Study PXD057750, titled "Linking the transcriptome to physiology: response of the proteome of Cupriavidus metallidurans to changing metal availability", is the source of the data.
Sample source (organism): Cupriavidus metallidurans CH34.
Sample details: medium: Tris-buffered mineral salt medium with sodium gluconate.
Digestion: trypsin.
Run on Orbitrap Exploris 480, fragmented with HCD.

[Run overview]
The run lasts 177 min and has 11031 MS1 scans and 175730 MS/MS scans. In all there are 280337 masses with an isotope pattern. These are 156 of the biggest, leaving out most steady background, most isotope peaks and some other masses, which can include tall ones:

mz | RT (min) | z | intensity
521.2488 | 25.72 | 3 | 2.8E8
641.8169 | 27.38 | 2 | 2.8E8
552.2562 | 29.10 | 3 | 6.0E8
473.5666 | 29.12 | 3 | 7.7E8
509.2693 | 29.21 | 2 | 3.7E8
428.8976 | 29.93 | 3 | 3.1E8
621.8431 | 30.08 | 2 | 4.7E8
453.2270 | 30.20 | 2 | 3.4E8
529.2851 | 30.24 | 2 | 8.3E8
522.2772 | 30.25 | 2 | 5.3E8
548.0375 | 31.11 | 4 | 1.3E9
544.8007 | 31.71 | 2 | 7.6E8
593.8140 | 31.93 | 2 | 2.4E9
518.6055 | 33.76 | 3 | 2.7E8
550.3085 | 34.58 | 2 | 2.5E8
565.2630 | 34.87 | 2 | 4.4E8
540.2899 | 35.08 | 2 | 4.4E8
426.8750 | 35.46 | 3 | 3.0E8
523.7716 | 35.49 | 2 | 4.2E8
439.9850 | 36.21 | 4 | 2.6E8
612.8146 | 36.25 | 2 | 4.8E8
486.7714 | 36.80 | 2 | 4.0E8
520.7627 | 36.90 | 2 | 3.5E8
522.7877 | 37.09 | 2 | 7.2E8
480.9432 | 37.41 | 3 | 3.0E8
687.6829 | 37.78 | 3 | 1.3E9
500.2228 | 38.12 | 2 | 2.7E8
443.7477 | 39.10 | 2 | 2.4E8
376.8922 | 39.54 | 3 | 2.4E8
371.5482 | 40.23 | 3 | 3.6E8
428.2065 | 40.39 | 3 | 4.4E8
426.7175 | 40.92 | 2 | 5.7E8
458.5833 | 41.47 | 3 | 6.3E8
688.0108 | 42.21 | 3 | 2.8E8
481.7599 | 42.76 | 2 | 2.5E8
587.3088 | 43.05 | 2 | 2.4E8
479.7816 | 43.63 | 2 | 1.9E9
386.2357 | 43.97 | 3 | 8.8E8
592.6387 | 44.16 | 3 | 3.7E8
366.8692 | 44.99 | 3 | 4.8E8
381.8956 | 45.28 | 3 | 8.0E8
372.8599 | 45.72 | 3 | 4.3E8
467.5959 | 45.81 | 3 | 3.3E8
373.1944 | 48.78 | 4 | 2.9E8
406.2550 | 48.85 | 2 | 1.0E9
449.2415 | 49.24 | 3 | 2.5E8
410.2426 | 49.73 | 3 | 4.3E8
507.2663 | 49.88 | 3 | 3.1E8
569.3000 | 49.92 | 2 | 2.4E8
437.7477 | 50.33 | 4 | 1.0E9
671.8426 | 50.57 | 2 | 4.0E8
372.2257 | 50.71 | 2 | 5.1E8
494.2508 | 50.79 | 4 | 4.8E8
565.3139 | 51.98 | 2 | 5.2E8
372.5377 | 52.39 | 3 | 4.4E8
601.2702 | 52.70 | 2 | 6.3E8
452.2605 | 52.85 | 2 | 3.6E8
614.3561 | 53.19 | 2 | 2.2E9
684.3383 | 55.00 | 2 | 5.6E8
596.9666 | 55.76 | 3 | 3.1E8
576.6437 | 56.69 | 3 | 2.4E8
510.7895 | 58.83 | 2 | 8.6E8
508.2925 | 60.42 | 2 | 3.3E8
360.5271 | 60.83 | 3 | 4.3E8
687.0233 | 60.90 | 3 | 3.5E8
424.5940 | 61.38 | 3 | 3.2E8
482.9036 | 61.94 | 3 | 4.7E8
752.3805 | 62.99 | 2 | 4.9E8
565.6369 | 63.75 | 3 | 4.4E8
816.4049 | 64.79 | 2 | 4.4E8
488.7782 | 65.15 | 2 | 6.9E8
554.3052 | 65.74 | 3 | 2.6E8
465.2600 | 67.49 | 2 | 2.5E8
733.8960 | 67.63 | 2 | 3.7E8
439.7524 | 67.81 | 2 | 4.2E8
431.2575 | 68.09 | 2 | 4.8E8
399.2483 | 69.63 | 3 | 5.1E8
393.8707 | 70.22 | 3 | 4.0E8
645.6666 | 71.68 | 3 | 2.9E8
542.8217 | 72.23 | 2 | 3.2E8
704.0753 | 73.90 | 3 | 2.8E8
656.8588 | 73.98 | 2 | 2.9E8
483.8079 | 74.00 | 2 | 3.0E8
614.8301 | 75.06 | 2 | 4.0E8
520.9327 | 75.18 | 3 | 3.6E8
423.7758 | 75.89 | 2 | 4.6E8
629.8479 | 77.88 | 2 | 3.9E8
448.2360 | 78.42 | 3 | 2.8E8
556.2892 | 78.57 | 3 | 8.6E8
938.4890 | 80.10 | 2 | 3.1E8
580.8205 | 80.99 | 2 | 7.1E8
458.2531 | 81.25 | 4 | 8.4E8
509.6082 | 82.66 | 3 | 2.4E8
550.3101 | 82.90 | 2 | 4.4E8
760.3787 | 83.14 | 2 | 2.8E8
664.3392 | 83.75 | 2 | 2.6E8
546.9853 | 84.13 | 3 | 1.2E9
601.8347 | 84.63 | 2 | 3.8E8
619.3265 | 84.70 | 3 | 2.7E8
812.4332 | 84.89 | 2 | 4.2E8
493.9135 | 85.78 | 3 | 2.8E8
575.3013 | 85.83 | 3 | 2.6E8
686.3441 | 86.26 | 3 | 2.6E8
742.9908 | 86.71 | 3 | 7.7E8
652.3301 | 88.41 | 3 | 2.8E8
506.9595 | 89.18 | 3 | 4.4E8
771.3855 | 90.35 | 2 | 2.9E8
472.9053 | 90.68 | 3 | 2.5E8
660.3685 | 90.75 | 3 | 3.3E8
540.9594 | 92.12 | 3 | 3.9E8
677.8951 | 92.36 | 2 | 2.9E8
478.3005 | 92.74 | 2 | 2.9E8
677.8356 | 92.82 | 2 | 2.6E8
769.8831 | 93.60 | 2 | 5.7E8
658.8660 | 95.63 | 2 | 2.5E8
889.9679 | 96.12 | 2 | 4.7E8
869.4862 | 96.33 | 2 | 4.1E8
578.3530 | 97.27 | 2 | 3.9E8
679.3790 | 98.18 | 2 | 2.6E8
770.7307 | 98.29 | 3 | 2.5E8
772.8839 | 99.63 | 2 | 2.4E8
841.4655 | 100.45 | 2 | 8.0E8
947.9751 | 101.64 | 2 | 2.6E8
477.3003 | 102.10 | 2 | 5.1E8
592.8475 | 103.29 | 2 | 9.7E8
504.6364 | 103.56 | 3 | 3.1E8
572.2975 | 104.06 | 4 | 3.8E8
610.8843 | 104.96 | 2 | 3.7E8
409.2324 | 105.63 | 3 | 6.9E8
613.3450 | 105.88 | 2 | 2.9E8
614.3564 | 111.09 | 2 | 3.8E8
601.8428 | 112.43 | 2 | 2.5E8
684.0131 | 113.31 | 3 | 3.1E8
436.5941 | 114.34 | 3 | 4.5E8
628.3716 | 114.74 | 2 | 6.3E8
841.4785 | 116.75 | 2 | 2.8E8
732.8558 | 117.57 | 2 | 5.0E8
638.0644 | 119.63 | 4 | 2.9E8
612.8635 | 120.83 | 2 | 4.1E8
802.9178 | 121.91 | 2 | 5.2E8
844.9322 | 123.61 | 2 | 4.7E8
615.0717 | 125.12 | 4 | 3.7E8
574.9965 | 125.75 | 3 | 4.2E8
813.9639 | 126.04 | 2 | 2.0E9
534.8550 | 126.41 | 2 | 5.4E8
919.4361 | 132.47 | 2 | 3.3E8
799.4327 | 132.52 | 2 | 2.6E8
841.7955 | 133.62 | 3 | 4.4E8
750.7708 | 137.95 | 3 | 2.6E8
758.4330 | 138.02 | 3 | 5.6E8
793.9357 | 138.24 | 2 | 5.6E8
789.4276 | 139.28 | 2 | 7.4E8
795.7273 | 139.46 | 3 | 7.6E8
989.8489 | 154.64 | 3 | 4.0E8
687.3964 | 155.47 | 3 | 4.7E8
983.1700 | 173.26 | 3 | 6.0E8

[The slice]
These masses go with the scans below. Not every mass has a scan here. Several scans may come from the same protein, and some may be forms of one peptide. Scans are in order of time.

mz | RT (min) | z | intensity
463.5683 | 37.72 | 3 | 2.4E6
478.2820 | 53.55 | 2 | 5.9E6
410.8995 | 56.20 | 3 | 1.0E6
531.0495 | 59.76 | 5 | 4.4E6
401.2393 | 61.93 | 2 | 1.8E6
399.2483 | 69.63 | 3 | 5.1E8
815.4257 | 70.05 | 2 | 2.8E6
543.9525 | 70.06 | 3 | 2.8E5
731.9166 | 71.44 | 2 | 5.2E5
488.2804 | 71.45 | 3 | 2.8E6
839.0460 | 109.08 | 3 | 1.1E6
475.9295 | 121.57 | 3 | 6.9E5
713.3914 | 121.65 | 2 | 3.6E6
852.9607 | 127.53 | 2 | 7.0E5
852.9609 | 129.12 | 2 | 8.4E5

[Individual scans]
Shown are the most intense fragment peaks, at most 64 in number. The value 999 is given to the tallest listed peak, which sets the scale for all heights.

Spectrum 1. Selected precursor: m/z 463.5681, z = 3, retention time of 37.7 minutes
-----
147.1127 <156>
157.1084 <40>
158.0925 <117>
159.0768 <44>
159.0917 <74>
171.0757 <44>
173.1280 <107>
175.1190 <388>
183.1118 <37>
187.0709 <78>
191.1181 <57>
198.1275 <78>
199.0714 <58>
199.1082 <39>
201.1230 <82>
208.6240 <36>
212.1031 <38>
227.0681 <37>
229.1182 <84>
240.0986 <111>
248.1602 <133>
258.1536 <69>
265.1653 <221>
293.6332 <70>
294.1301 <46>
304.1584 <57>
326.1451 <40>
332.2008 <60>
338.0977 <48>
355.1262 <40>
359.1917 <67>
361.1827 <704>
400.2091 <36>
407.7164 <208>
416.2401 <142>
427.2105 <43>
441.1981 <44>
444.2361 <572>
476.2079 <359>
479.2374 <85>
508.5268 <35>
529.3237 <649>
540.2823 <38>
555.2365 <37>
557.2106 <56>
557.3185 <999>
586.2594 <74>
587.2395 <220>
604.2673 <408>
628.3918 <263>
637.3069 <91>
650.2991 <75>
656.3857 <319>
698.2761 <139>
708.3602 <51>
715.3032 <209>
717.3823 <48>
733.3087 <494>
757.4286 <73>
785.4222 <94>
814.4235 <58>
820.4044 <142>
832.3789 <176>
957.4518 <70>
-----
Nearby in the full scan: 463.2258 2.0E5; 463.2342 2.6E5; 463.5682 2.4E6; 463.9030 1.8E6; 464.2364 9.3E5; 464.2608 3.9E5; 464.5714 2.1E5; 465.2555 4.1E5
Peptide matches:
  RTWIVEQDGER (confidence 99%)
Protein: CYTH domain-containing protein (Rmet_3182, Q1LIH2)
Annotated peaks:
y1	175.1190
y2	304.1584
y3	361.1827
y4	476.2079
y5	604.2673
y6	733.3087
y7	832.3789
b2	258.1536
b3	444.2361
b4	557.3185
b5	656.3857
b6	785.4222
y1-H2O	157.1084
y1-NH3	158.0925
y5-H2O	586.2594
y5-NH3	587.2395
y5-H2O^2	293.6332
y6-H2O	715.3032
b3-NH3	427.2105
a3	416.2401
a4	529.3237
a5	628.3918
a6	757.4286
int GE-CO	159.0768
int GE	187.0709
int VE-CO	201.1230
int VE	229.1182
W immonium	159.0917

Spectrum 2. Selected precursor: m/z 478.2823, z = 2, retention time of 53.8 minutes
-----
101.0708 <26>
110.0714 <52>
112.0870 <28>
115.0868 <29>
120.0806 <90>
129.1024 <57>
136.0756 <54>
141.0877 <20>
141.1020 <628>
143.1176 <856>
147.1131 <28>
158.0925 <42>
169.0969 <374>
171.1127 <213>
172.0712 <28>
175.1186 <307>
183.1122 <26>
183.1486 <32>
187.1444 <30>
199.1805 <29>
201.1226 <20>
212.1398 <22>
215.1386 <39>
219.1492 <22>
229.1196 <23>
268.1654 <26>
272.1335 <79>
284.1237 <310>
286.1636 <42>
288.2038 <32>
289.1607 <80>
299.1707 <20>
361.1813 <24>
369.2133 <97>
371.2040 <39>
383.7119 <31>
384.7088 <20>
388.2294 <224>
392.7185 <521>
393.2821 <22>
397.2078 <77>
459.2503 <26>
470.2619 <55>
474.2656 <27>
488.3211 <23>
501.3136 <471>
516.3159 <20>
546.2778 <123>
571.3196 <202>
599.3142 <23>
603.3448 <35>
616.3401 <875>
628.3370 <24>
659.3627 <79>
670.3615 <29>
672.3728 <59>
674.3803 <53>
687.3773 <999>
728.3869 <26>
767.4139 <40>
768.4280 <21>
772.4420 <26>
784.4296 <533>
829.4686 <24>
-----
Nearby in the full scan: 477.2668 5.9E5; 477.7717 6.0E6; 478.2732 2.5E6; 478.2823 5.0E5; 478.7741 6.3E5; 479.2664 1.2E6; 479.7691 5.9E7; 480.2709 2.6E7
Peptide matches:
  AVLTPLADR (confidence 90%)
Protein: CYTH domain-containing protein (Rmet_3182, Q1LIH2)
Annotated peaks:
y1	175.1186
y3	361.1813
y4	474.2656
y5	571.3196
y5^2	286.1636
y6	672.3728
b2	171.1127
y1-NH3	158.0925
y2-H2O	272.1335
y7-NH3	768.4280
a2	143.1176
int PLAD	397.2078
R-NH3 immonium	112.0870
Further peaks fit a co-eluting peptide: GLPADIVNR/2 at m/z 477.77, with b3 268.1654, y2 289.1607, y3 388.2294, y4 501.3136, y5 616.3401, y6 687.3773, y7 784.4296

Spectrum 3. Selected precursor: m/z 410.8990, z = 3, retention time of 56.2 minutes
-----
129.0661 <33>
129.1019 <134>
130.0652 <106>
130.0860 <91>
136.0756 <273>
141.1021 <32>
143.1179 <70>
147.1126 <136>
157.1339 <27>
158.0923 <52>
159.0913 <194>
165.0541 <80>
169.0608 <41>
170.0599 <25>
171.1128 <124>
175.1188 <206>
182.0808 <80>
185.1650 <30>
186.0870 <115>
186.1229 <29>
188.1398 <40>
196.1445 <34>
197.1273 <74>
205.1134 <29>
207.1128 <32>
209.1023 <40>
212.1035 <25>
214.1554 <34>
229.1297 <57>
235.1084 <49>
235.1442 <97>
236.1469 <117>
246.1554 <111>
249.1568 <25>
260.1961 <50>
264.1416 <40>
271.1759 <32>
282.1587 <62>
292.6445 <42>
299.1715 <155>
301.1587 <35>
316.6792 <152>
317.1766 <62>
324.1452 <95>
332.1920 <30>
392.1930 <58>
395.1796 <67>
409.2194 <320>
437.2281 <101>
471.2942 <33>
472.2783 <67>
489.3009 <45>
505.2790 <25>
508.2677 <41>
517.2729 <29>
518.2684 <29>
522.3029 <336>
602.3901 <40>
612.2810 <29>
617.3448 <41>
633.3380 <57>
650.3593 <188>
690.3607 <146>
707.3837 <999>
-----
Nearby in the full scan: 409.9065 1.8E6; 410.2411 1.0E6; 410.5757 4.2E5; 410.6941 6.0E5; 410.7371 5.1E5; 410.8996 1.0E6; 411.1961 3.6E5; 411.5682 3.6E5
Peptide matches:
  KGEQWLQTLK (confidence 90%)
Protein: CYTH domain-containing protein (Rmet_3182, Q1LIH2)
Annotated peaks:
y1	147.1126
y2	260.1961
y4	489.3009
y5	602.3901
b2	186.1229
y1-H2O	129.1019
y1-NH3	130.0860
y4-H2O	471.2942
y4-NH3	472.2783
y4-H2O^2	236.1469
b5-NH3	612.2810
W immonium	159.0913

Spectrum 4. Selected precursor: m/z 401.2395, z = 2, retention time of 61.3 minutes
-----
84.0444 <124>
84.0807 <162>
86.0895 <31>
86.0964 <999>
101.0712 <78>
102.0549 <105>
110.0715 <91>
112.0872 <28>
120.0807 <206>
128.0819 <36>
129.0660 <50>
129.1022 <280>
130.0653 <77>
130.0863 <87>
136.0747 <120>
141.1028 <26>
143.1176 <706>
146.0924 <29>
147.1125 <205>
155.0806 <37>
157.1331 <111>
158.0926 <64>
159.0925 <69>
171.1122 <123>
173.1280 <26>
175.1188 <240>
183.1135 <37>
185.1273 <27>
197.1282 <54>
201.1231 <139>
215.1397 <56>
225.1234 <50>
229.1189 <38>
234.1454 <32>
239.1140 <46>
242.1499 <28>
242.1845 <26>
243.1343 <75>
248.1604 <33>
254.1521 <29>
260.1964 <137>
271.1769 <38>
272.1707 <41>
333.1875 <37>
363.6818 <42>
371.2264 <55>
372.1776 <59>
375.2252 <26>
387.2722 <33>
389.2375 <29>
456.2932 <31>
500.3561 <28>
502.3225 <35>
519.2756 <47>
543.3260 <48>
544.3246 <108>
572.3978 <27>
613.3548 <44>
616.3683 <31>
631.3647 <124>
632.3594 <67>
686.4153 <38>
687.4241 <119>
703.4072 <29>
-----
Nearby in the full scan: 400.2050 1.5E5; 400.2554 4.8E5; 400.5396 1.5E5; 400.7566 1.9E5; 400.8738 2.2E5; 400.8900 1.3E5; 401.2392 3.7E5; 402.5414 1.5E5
Peptide matches:
  GIEIELK (confidence 98%)
Protein: CYTH domain-containing protein (Rmet_3182, Q1LIH2)
Annotated peaks:
y1	147.1125
y2	260.1964
y3	389.2375
y4	502.3225
y5	631.3647
b2	171.1122
y1-H2O	129.1022
y1-NH3	130.0863
y2-H2O	242.1845
y3-H2O	371.2264
y5-H2O	613.3548
a2	143.1176
int IE-CO	215.1397
int IE-H2O	225.1234
int IE	243.1343
int EIE	372.1776
E-H2O immonium	84.0444
K-NH3 immonium	84.0807
L/I immonium	86.0964
E immonium	102.0549

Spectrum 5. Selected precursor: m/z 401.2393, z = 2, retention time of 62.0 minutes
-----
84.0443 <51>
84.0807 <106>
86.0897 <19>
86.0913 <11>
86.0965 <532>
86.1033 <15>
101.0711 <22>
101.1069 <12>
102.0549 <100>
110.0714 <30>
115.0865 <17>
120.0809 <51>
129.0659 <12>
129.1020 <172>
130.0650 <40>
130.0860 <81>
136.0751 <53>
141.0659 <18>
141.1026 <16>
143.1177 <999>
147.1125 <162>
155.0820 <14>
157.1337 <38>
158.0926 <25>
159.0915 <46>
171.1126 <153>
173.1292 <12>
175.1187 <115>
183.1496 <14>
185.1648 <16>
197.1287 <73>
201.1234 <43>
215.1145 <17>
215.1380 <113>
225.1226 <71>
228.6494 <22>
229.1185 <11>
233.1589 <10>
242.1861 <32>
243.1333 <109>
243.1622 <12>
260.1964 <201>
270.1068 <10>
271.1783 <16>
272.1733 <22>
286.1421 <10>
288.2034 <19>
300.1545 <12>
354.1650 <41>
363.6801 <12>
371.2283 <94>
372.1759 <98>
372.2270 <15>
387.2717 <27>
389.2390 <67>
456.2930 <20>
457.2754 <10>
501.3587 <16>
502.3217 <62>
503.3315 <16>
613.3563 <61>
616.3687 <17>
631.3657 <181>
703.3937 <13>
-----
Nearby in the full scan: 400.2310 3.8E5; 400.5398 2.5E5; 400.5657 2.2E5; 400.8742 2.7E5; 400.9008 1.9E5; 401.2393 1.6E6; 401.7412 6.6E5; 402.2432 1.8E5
The same precursor as scan 4. The peaks in common include that scan's b2, y1, y2, y3, y4 and y5.
Peptide matches:
  GIEIELK (confidence 98%)
Protein: CYTH domain-containing protein (Rmet_3182, Q1LIH2)
Annotated peaks:
y1	147.1125
y2	260.1964
y3	389.2390
y4	502.3217
y5	631.3657
b2	171.1126
b3	300.1545
y1-H2O	129.1020
y1-NH3	130.0860
y2-H2O	242.1861
y3-H2O	371.2283
y5-H2O	613.3563
a2	143.1177
int IE-CO	215.1380
int IE-H2O	225.1226
int IE	243.1333
int EIE-H2O	354.1650
int EIE	372.1759
E-H2O immonium	84.0443
K-NH3 immonium	84.0807
L/I immonium	86.0965
K immonium	101.1069
E immonium	102.0549

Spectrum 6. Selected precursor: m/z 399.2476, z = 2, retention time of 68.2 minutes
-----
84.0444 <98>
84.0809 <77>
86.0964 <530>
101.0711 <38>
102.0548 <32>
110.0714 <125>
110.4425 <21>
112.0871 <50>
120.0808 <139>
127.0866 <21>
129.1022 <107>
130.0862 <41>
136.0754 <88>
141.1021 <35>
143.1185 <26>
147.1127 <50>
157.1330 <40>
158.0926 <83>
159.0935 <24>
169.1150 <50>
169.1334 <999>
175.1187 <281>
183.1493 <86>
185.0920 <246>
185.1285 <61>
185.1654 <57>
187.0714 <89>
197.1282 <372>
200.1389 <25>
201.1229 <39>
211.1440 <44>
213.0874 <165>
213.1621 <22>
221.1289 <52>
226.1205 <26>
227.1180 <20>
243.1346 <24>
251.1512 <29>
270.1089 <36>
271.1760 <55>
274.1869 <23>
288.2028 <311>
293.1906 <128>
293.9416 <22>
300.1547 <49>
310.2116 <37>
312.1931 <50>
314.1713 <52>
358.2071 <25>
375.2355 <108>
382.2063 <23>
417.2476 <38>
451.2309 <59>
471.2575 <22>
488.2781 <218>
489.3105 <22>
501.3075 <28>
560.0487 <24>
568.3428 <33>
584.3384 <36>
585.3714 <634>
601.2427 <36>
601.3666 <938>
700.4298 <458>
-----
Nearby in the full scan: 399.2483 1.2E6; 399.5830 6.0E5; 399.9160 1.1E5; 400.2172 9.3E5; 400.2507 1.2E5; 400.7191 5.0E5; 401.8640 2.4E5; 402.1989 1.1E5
Peptide matches: unidentified

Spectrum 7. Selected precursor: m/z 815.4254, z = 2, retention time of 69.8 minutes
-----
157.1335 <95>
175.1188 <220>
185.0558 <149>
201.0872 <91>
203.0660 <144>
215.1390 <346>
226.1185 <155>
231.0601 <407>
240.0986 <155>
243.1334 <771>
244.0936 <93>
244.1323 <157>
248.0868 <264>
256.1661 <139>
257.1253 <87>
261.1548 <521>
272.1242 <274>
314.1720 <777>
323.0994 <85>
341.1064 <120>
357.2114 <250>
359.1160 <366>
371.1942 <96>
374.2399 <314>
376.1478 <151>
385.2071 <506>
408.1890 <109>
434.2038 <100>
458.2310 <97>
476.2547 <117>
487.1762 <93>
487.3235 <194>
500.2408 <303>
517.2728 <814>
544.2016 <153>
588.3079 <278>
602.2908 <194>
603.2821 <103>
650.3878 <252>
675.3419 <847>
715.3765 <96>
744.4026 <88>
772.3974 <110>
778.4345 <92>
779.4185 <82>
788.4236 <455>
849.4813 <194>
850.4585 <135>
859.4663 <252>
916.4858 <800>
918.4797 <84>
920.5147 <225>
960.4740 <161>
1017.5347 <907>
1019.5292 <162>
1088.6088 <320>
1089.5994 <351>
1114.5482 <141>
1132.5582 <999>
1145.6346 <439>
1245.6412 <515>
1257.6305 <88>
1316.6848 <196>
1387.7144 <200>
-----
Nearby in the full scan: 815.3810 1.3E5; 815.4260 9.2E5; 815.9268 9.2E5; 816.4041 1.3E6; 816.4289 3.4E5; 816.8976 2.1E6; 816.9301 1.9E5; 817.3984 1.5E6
Peptide matches:
  IEAALDTGAISAPGTSR (confidence 99%)
Protein: CYTH domain-containing protein (Rmet_3182, Q1LIH2)
Annotated peaks:
y1	175.1188
y5	517.2728
y6	588.3079
y7	675.3419
y8	788.4236
y9	859.4663
y10	916.4858
y11	1017.5347
y12	1132.5582
y13	1245.6412
y14	1316.6848
y15	1387.7144
b2	243.1334
b3	314.1720
b4	385.2071
y5-NH3	500.2408
y12-H2O	1114.5482
a2	215.1390
a4	357.2114
int EA	201.0872
int APG	226.1185
int AAL	256.1661
int EAA	272.1242
int AALD	371.1942

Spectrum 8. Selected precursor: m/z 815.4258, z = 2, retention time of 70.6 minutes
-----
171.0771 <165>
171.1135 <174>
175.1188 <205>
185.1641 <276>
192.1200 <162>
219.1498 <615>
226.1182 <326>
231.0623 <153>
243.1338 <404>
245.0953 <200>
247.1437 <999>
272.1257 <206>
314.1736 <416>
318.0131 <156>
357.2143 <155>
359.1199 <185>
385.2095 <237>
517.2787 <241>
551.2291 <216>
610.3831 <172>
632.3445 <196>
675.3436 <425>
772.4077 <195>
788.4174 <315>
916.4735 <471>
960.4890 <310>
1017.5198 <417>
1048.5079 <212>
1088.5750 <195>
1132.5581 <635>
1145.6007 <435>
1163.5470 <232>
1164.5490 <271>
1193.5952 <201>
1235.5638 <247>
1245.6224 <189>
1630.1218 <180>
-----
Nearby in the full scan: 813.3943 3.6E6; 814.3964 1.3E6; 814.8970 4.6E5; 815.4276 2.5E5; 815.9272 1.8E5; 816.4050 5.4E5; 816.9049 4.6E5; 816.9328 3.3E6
The same precursor as scan 7. Shared peaks include scan 7's y1, y5, y7, y8, y10, y11, y12 and y13.
Peptide matches:
  IEAALDTGAISAPGTSR (confidence 99%)
Protein: CYTH domain-containing protein (Rmet_3182, Q1LIH2)
Annotated peaks:
y1	175.1188
y5	517.2787
y7	675.3436
y8	788.4174
y10	916.4735
y11	1017.5198
y12	1132.5581
y13	1245.6224
b2	243.1338
b3	314.1736
b4	385.2095
a4	357.2143
int APG	226.1182
int EAA	272.1257

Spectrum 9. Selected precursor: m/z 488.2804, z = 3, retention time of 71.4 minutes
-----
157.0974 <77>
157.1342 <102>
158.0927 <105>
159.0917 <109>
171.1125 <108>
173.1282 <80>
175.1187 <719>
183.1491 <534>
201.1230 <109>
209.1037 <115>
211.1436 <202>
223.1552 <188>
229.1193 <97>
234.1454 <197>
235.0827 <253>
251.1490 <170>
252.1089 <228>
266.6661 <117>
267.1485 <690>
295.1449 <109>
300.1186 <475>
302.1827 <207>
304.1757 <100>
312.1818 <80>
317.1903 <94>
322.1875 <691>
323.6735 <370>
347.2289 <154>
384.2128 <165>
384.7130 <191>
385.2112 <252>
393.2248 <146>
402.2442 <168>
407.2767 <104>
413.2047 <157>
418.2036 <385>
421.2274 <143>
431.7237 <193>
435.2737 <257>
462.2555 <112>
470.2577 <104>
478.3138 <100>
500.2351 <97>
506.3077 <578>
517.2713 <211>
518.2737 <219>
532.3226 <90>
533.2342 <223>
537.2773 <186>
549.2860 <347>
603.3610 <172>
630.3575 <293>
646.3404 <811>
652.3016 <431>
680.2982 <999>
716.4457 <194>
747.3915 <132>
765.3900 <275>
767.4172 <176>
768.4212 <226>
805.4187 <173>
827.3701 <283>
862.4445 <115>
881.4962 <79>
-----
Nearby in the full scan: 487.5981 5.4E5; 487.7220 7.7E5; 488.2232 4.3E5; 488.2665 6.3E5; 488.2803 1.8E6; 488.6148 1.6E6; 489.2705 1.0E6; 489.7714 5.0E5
Peptide matches:
  LAHIAPLTPSDLSK (confidence 99%)
Protein: CYTH domain-containing protein (Rmet_3182, Q1LIH2)
Annotated peaks:
y2	234.1454
y3	347.2289
y4	462.2555
y5	549.2860
y6	646.3404
y6^2	323.6735
y7	747.3915
b3	322.1875
b4	435.2737
b5	506.3077
b6	603.3610
b6^2	302.1827
b7	716.4457
y9-H2O^2	470.2577
b3-H2O	304.1757
a2	157.1342
a4	407.2767
a5	478.3138
int PSD	300.1186
int AHIA	393.2248
int PSDL	413.2047
int PSDLS	500.2351
Further peaks fit a co-eluting peptide: FFFDQDR/2 at m/z 487.72, with y1 175.1187, b2 295.1449, y3 418.2036, y4 533.2342, y5 680.2982, y6 827.3701

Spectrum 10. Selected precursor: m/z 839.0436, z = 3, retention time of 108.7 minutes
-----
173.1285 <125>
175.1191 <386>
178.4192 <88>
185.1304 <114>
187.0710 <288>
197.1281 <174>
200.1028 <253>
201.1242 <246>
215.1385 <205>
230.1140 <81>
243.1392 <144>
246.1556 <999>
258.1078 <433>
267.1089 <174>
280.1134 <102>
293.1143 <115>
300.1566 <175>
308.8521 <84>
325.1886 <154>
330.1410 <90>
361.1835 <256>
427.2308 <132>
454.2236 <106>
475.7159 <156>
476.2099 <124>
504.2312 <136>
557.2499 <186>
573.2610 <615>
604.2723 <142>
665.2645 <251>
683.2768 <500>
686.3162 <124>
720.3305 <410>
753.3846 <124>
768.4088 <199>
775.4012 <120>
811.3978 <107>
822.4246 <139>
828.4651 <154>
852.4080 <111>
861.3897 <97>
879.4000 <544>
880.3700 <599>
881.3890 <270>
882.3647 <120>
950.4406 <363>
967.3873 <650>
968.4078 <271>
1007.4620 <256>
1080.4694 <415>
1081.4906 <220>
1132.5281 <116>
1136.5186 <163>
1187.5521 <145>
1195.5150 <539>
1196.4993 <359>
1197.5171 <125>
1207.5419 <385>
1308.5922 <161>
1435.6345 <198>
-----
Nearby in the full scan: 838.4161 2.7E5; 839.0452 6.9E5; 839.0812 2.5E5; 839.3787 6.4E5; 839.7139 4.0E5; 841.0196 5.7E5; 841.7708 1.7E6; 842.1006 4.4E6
Peptide matches:
  HEWETPVAGEAIDLSC[+57.0215]FPDDAR (confidence 99%)
Protein: CYTH domain-containing protein (Rmet_3182, Q1LIH2)
Annotated peaks:
y1	175.1191
y2	246.1556
y3	361.1835
y4	476.2099
y5	573.2610
y6	720.3305
y7	880.3700
y8	967.3873
y9	1080.4694
y10	1195.5150
y11	1308.5922
b2	267.1089
b5	683.2768
b7	879.4000
b8	950.4406
b8^2	475.7159
b9	1007.4620
b9^2	504.2312
b10	1136.5186
b11	1207.5419
b11^2	604.2723
b13	1435.6345
b5-H2O	665.2645
b7-H2O	861.3897
int LS-CO	173.1285
int AI	185.1304
int GE	187.0710
int PV	197.1281
int LS	201.1242
int AGE	258.1078
int AID	300.1566
int PVAG	325.1886

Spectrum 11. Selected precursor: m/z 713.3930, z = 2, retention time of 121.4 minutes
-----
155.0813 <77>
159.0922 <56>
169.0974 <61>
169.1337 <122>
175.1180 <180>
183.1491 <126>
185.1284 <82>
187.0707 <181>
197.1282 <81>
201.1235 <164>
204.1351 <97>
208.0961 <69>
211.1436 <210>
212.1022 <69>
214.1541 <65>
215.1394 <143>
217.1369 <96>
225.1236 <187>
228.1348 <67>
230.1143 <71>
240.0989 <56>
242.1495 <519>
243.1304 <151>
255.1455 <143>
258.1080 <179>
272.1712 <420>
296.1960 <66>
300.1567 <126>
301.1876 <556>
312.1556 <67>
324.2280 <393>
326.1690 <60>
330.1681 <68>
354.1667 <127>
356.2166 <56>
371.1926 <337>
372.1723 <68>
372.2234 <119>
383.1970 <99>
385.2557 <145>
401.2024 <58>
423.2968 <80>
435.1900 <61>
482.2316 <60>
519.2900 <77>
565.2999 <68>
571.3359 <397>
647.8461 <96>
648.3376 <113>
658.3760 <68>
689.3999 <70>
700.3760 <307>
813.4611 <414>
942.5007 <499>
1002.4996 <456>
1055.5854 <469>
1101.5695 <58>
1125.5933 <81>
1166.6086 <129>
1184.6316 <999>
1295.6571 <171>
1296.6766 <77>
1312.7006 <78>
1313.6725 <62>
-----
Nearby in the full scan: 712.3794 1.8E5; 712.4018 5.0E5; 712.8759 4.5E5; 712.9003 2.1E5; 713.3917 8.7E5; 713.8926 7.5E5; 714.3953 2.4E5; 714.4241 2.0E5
Peptide matches:
  IQELELEWLPR (confidence 99%)
Protein: CYTH domain-containing protein (Rmet_3182, Q1LIH2)
Annotated peaks:
y1	175.1180
y2	272.1712
y3	385.2557
y4	571.3359
y5	700.3760
y6	813.4611
y7	942.5007
y8	1055.5854
y9	1184.6316
y10	1312.7006
b2	242.1495
b3	371.1926
y2-NH3	255.1455
y8-H2O^2	519.2900
y9-H2O	1166.6086
y10-NH3	1295.6571
y10-H2O^2	647.8461
y10-NH3^2	648.3376
b2-NH3	225.1236
b3-NH3	354.1667
a2	214.1541
int LP-CO	183.1491
int LP	211.1436
int QE-CO	230.1143
int QE-H2O	240.0989
int QE	258.1080
int LEL	356.2166
W immonium	159.0922

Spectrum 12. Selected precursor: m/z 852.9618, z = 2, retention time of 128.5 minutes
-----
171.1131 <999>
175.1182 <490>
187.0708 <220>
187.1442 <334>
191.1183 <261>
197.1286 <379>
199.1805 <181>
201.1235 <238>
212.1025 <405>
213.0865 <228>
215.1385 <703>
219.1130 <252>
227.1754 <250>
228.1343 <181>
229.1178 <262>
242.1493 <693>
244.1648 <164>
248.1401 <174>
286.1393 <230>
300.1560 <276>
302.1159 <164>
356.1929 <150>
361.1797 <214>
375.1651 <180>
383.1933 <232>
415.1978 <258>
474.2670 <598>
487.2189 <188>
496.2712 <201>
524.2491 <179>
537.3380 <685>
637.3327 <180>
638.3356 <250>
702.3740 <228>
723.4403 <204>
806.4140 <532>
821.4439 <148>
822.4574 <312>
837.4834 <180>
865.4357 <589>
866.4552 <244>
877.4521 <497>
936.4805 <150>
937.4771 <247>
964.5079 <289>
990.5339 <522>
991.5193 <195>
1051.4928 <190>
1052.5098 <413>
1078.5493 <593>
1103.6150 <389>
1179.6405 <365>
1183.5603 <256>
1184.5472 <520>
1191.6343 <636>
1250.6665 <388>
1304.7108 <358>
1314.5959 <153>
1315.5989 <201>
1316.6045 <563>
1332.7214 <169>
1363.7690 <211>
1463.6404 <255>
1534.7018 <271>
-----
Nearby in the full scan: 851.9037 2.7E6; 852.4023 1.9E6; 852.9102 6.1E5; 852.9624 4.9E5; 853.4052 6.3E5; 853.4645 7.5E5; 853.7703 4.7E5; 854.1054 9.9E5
Peptide matches:
  GELTLLNVYLDTPTR (confidence 99%)
Protein: CYTH domain-containing protein (Rmet_3182, Q1LIH2)
Annotated peaks:
y1	175.1182
y4	474.2670
y6	702.3740
y7	865.4357
y8	964.5079
y9	1078.5493
y10	1191.6343
y11	1304.7108
b2	187.0708
b3	300.1560
b12	1332.7214
y3-NH3	356.1929
b4-H2O	383.1933
b5-H2O	496.2712
b8-H2O	822.4574

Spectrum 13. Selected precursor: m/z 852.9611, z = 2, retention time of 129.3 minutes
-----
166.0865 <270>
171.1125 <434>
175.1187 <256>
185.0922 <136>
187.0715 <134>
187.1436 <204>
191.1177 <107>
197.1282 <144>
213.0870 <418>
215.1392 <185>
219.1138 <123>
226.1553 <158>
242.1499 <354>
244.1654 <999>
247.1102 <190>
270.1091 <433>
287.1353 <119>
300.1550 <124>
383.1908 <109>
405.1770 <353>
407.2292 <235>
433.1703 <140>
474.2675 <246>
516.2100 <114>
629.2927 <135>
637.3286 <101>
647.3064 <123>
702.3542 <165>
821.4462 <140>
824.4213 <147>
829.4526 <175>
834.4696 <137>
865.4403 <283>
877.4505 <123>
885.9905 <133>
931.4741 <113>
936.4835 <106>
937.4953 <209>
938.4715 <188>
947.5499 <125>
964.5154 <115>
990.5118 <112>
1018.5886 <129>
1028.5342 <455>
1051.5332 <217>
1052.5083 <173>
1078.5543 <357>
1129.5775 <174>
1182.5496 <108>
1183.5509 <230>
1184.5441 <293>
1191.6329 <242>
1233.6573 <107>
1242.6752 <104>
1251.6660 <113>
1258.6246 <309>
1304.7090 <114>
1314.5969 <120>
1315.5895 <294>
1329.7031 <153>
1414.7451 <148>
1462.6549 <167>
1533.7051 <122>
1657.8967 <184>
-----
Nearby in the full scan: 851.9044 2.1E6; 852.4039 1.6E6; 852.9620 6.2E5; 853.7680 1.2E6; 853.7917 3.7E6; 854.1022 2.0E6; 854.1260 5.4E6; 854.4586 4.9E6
Same precursor as scan 12. Shared peaks include scan 12's b3, y1, y4, y7, y8, y9, y10 and y11.
Peptide matches:
  GELTLLNVYLDTPTR (confidence 99%)
Protein: CYTH domain-containing protein (Rmet_3182, Q1LIH2)
Annotated peaks:
y1	175.1187
y4	474.2675
y7	865.4403
y8	964.5154
y9	1078.5543
y10	1191.6329
y11	1304.7090
b2	187.0715
b3	300.1550
b4-H2O	383.1908
Further peaks fit a co-eluting peptide: AAPDGYTLLGGTISSHAINISLYPK/3 at m/z 853.79, with y2 244.1654, y3 407.2292, y7 834.4696, y8 947.5499, y9 1018.5886, y11 1242.6752, y16 1657.8967

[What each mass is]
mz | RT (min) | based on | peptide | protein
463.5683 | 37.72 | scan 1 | RTWIVEQDGER | CYTH domain-containing protein (Q1LIH2)
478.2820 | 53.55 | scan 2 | AVLTPLADR | CYTH domain-containing protein (Q1LIH2)
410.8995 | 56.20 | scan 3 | KGEQWLQTLK | CYTH domain-containing protein (Q1LIH2)
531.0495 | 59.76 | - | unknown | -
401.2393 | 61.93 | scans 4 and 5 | GIEIELK | CYTH domain-containing protein (Q1LIH2)
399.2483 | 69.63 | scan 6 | unknown | -
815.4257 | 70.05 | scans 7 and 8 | IEAALDTGAISAPGTSR | CYTH domain-containing protein (Q1LIH2)
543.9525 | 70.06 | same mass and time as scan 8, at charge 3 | IEAALDTGAISAPGTSR | CYTH domain-containing protein (Q1LIH2)
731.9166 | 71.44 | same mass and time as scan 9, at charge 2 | LAHIAPLTPSDLSK | CYTH domain-containing protein (Q1LIH2)
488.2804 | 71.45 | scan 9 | LAHIAPLTPSDLSK | CYTH domain-containing protein (Q1LIH2)
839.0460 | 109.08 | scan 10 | HEWETPVAGEAIDLSC[+57.0215]FPDDAR | CYTH domain-containing protein (Q1LIH2)
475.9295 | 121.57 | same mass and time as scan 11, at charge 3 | IQELELEWLPR | CYTH domain-containing protein (Q1LIH2)
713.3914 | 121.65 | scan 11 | IQELELEWLPR | CYTH domain-containing protein (Q1LIH2)
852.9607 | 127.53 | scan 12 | GELTLLNVYLDTPTR | CYTH domain-containing protein (Q1LIH2)
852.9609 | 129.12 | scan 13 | GELTLLNVYLDTPTR | CYTH domain-containing protein (Q1LIH2)

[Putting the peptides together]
- Scans 1, 2, 3, 4, 5, 7, 8, 9, 10, 11, 12 and 13: 9 peptides of CYTH domain-containing protein (Rmet_3182, Q1LIH2). These scans cover residues 2-8, 31-45, 59-68, 81-111, 123-150, 154-164 and 183-196 of its 207 residues.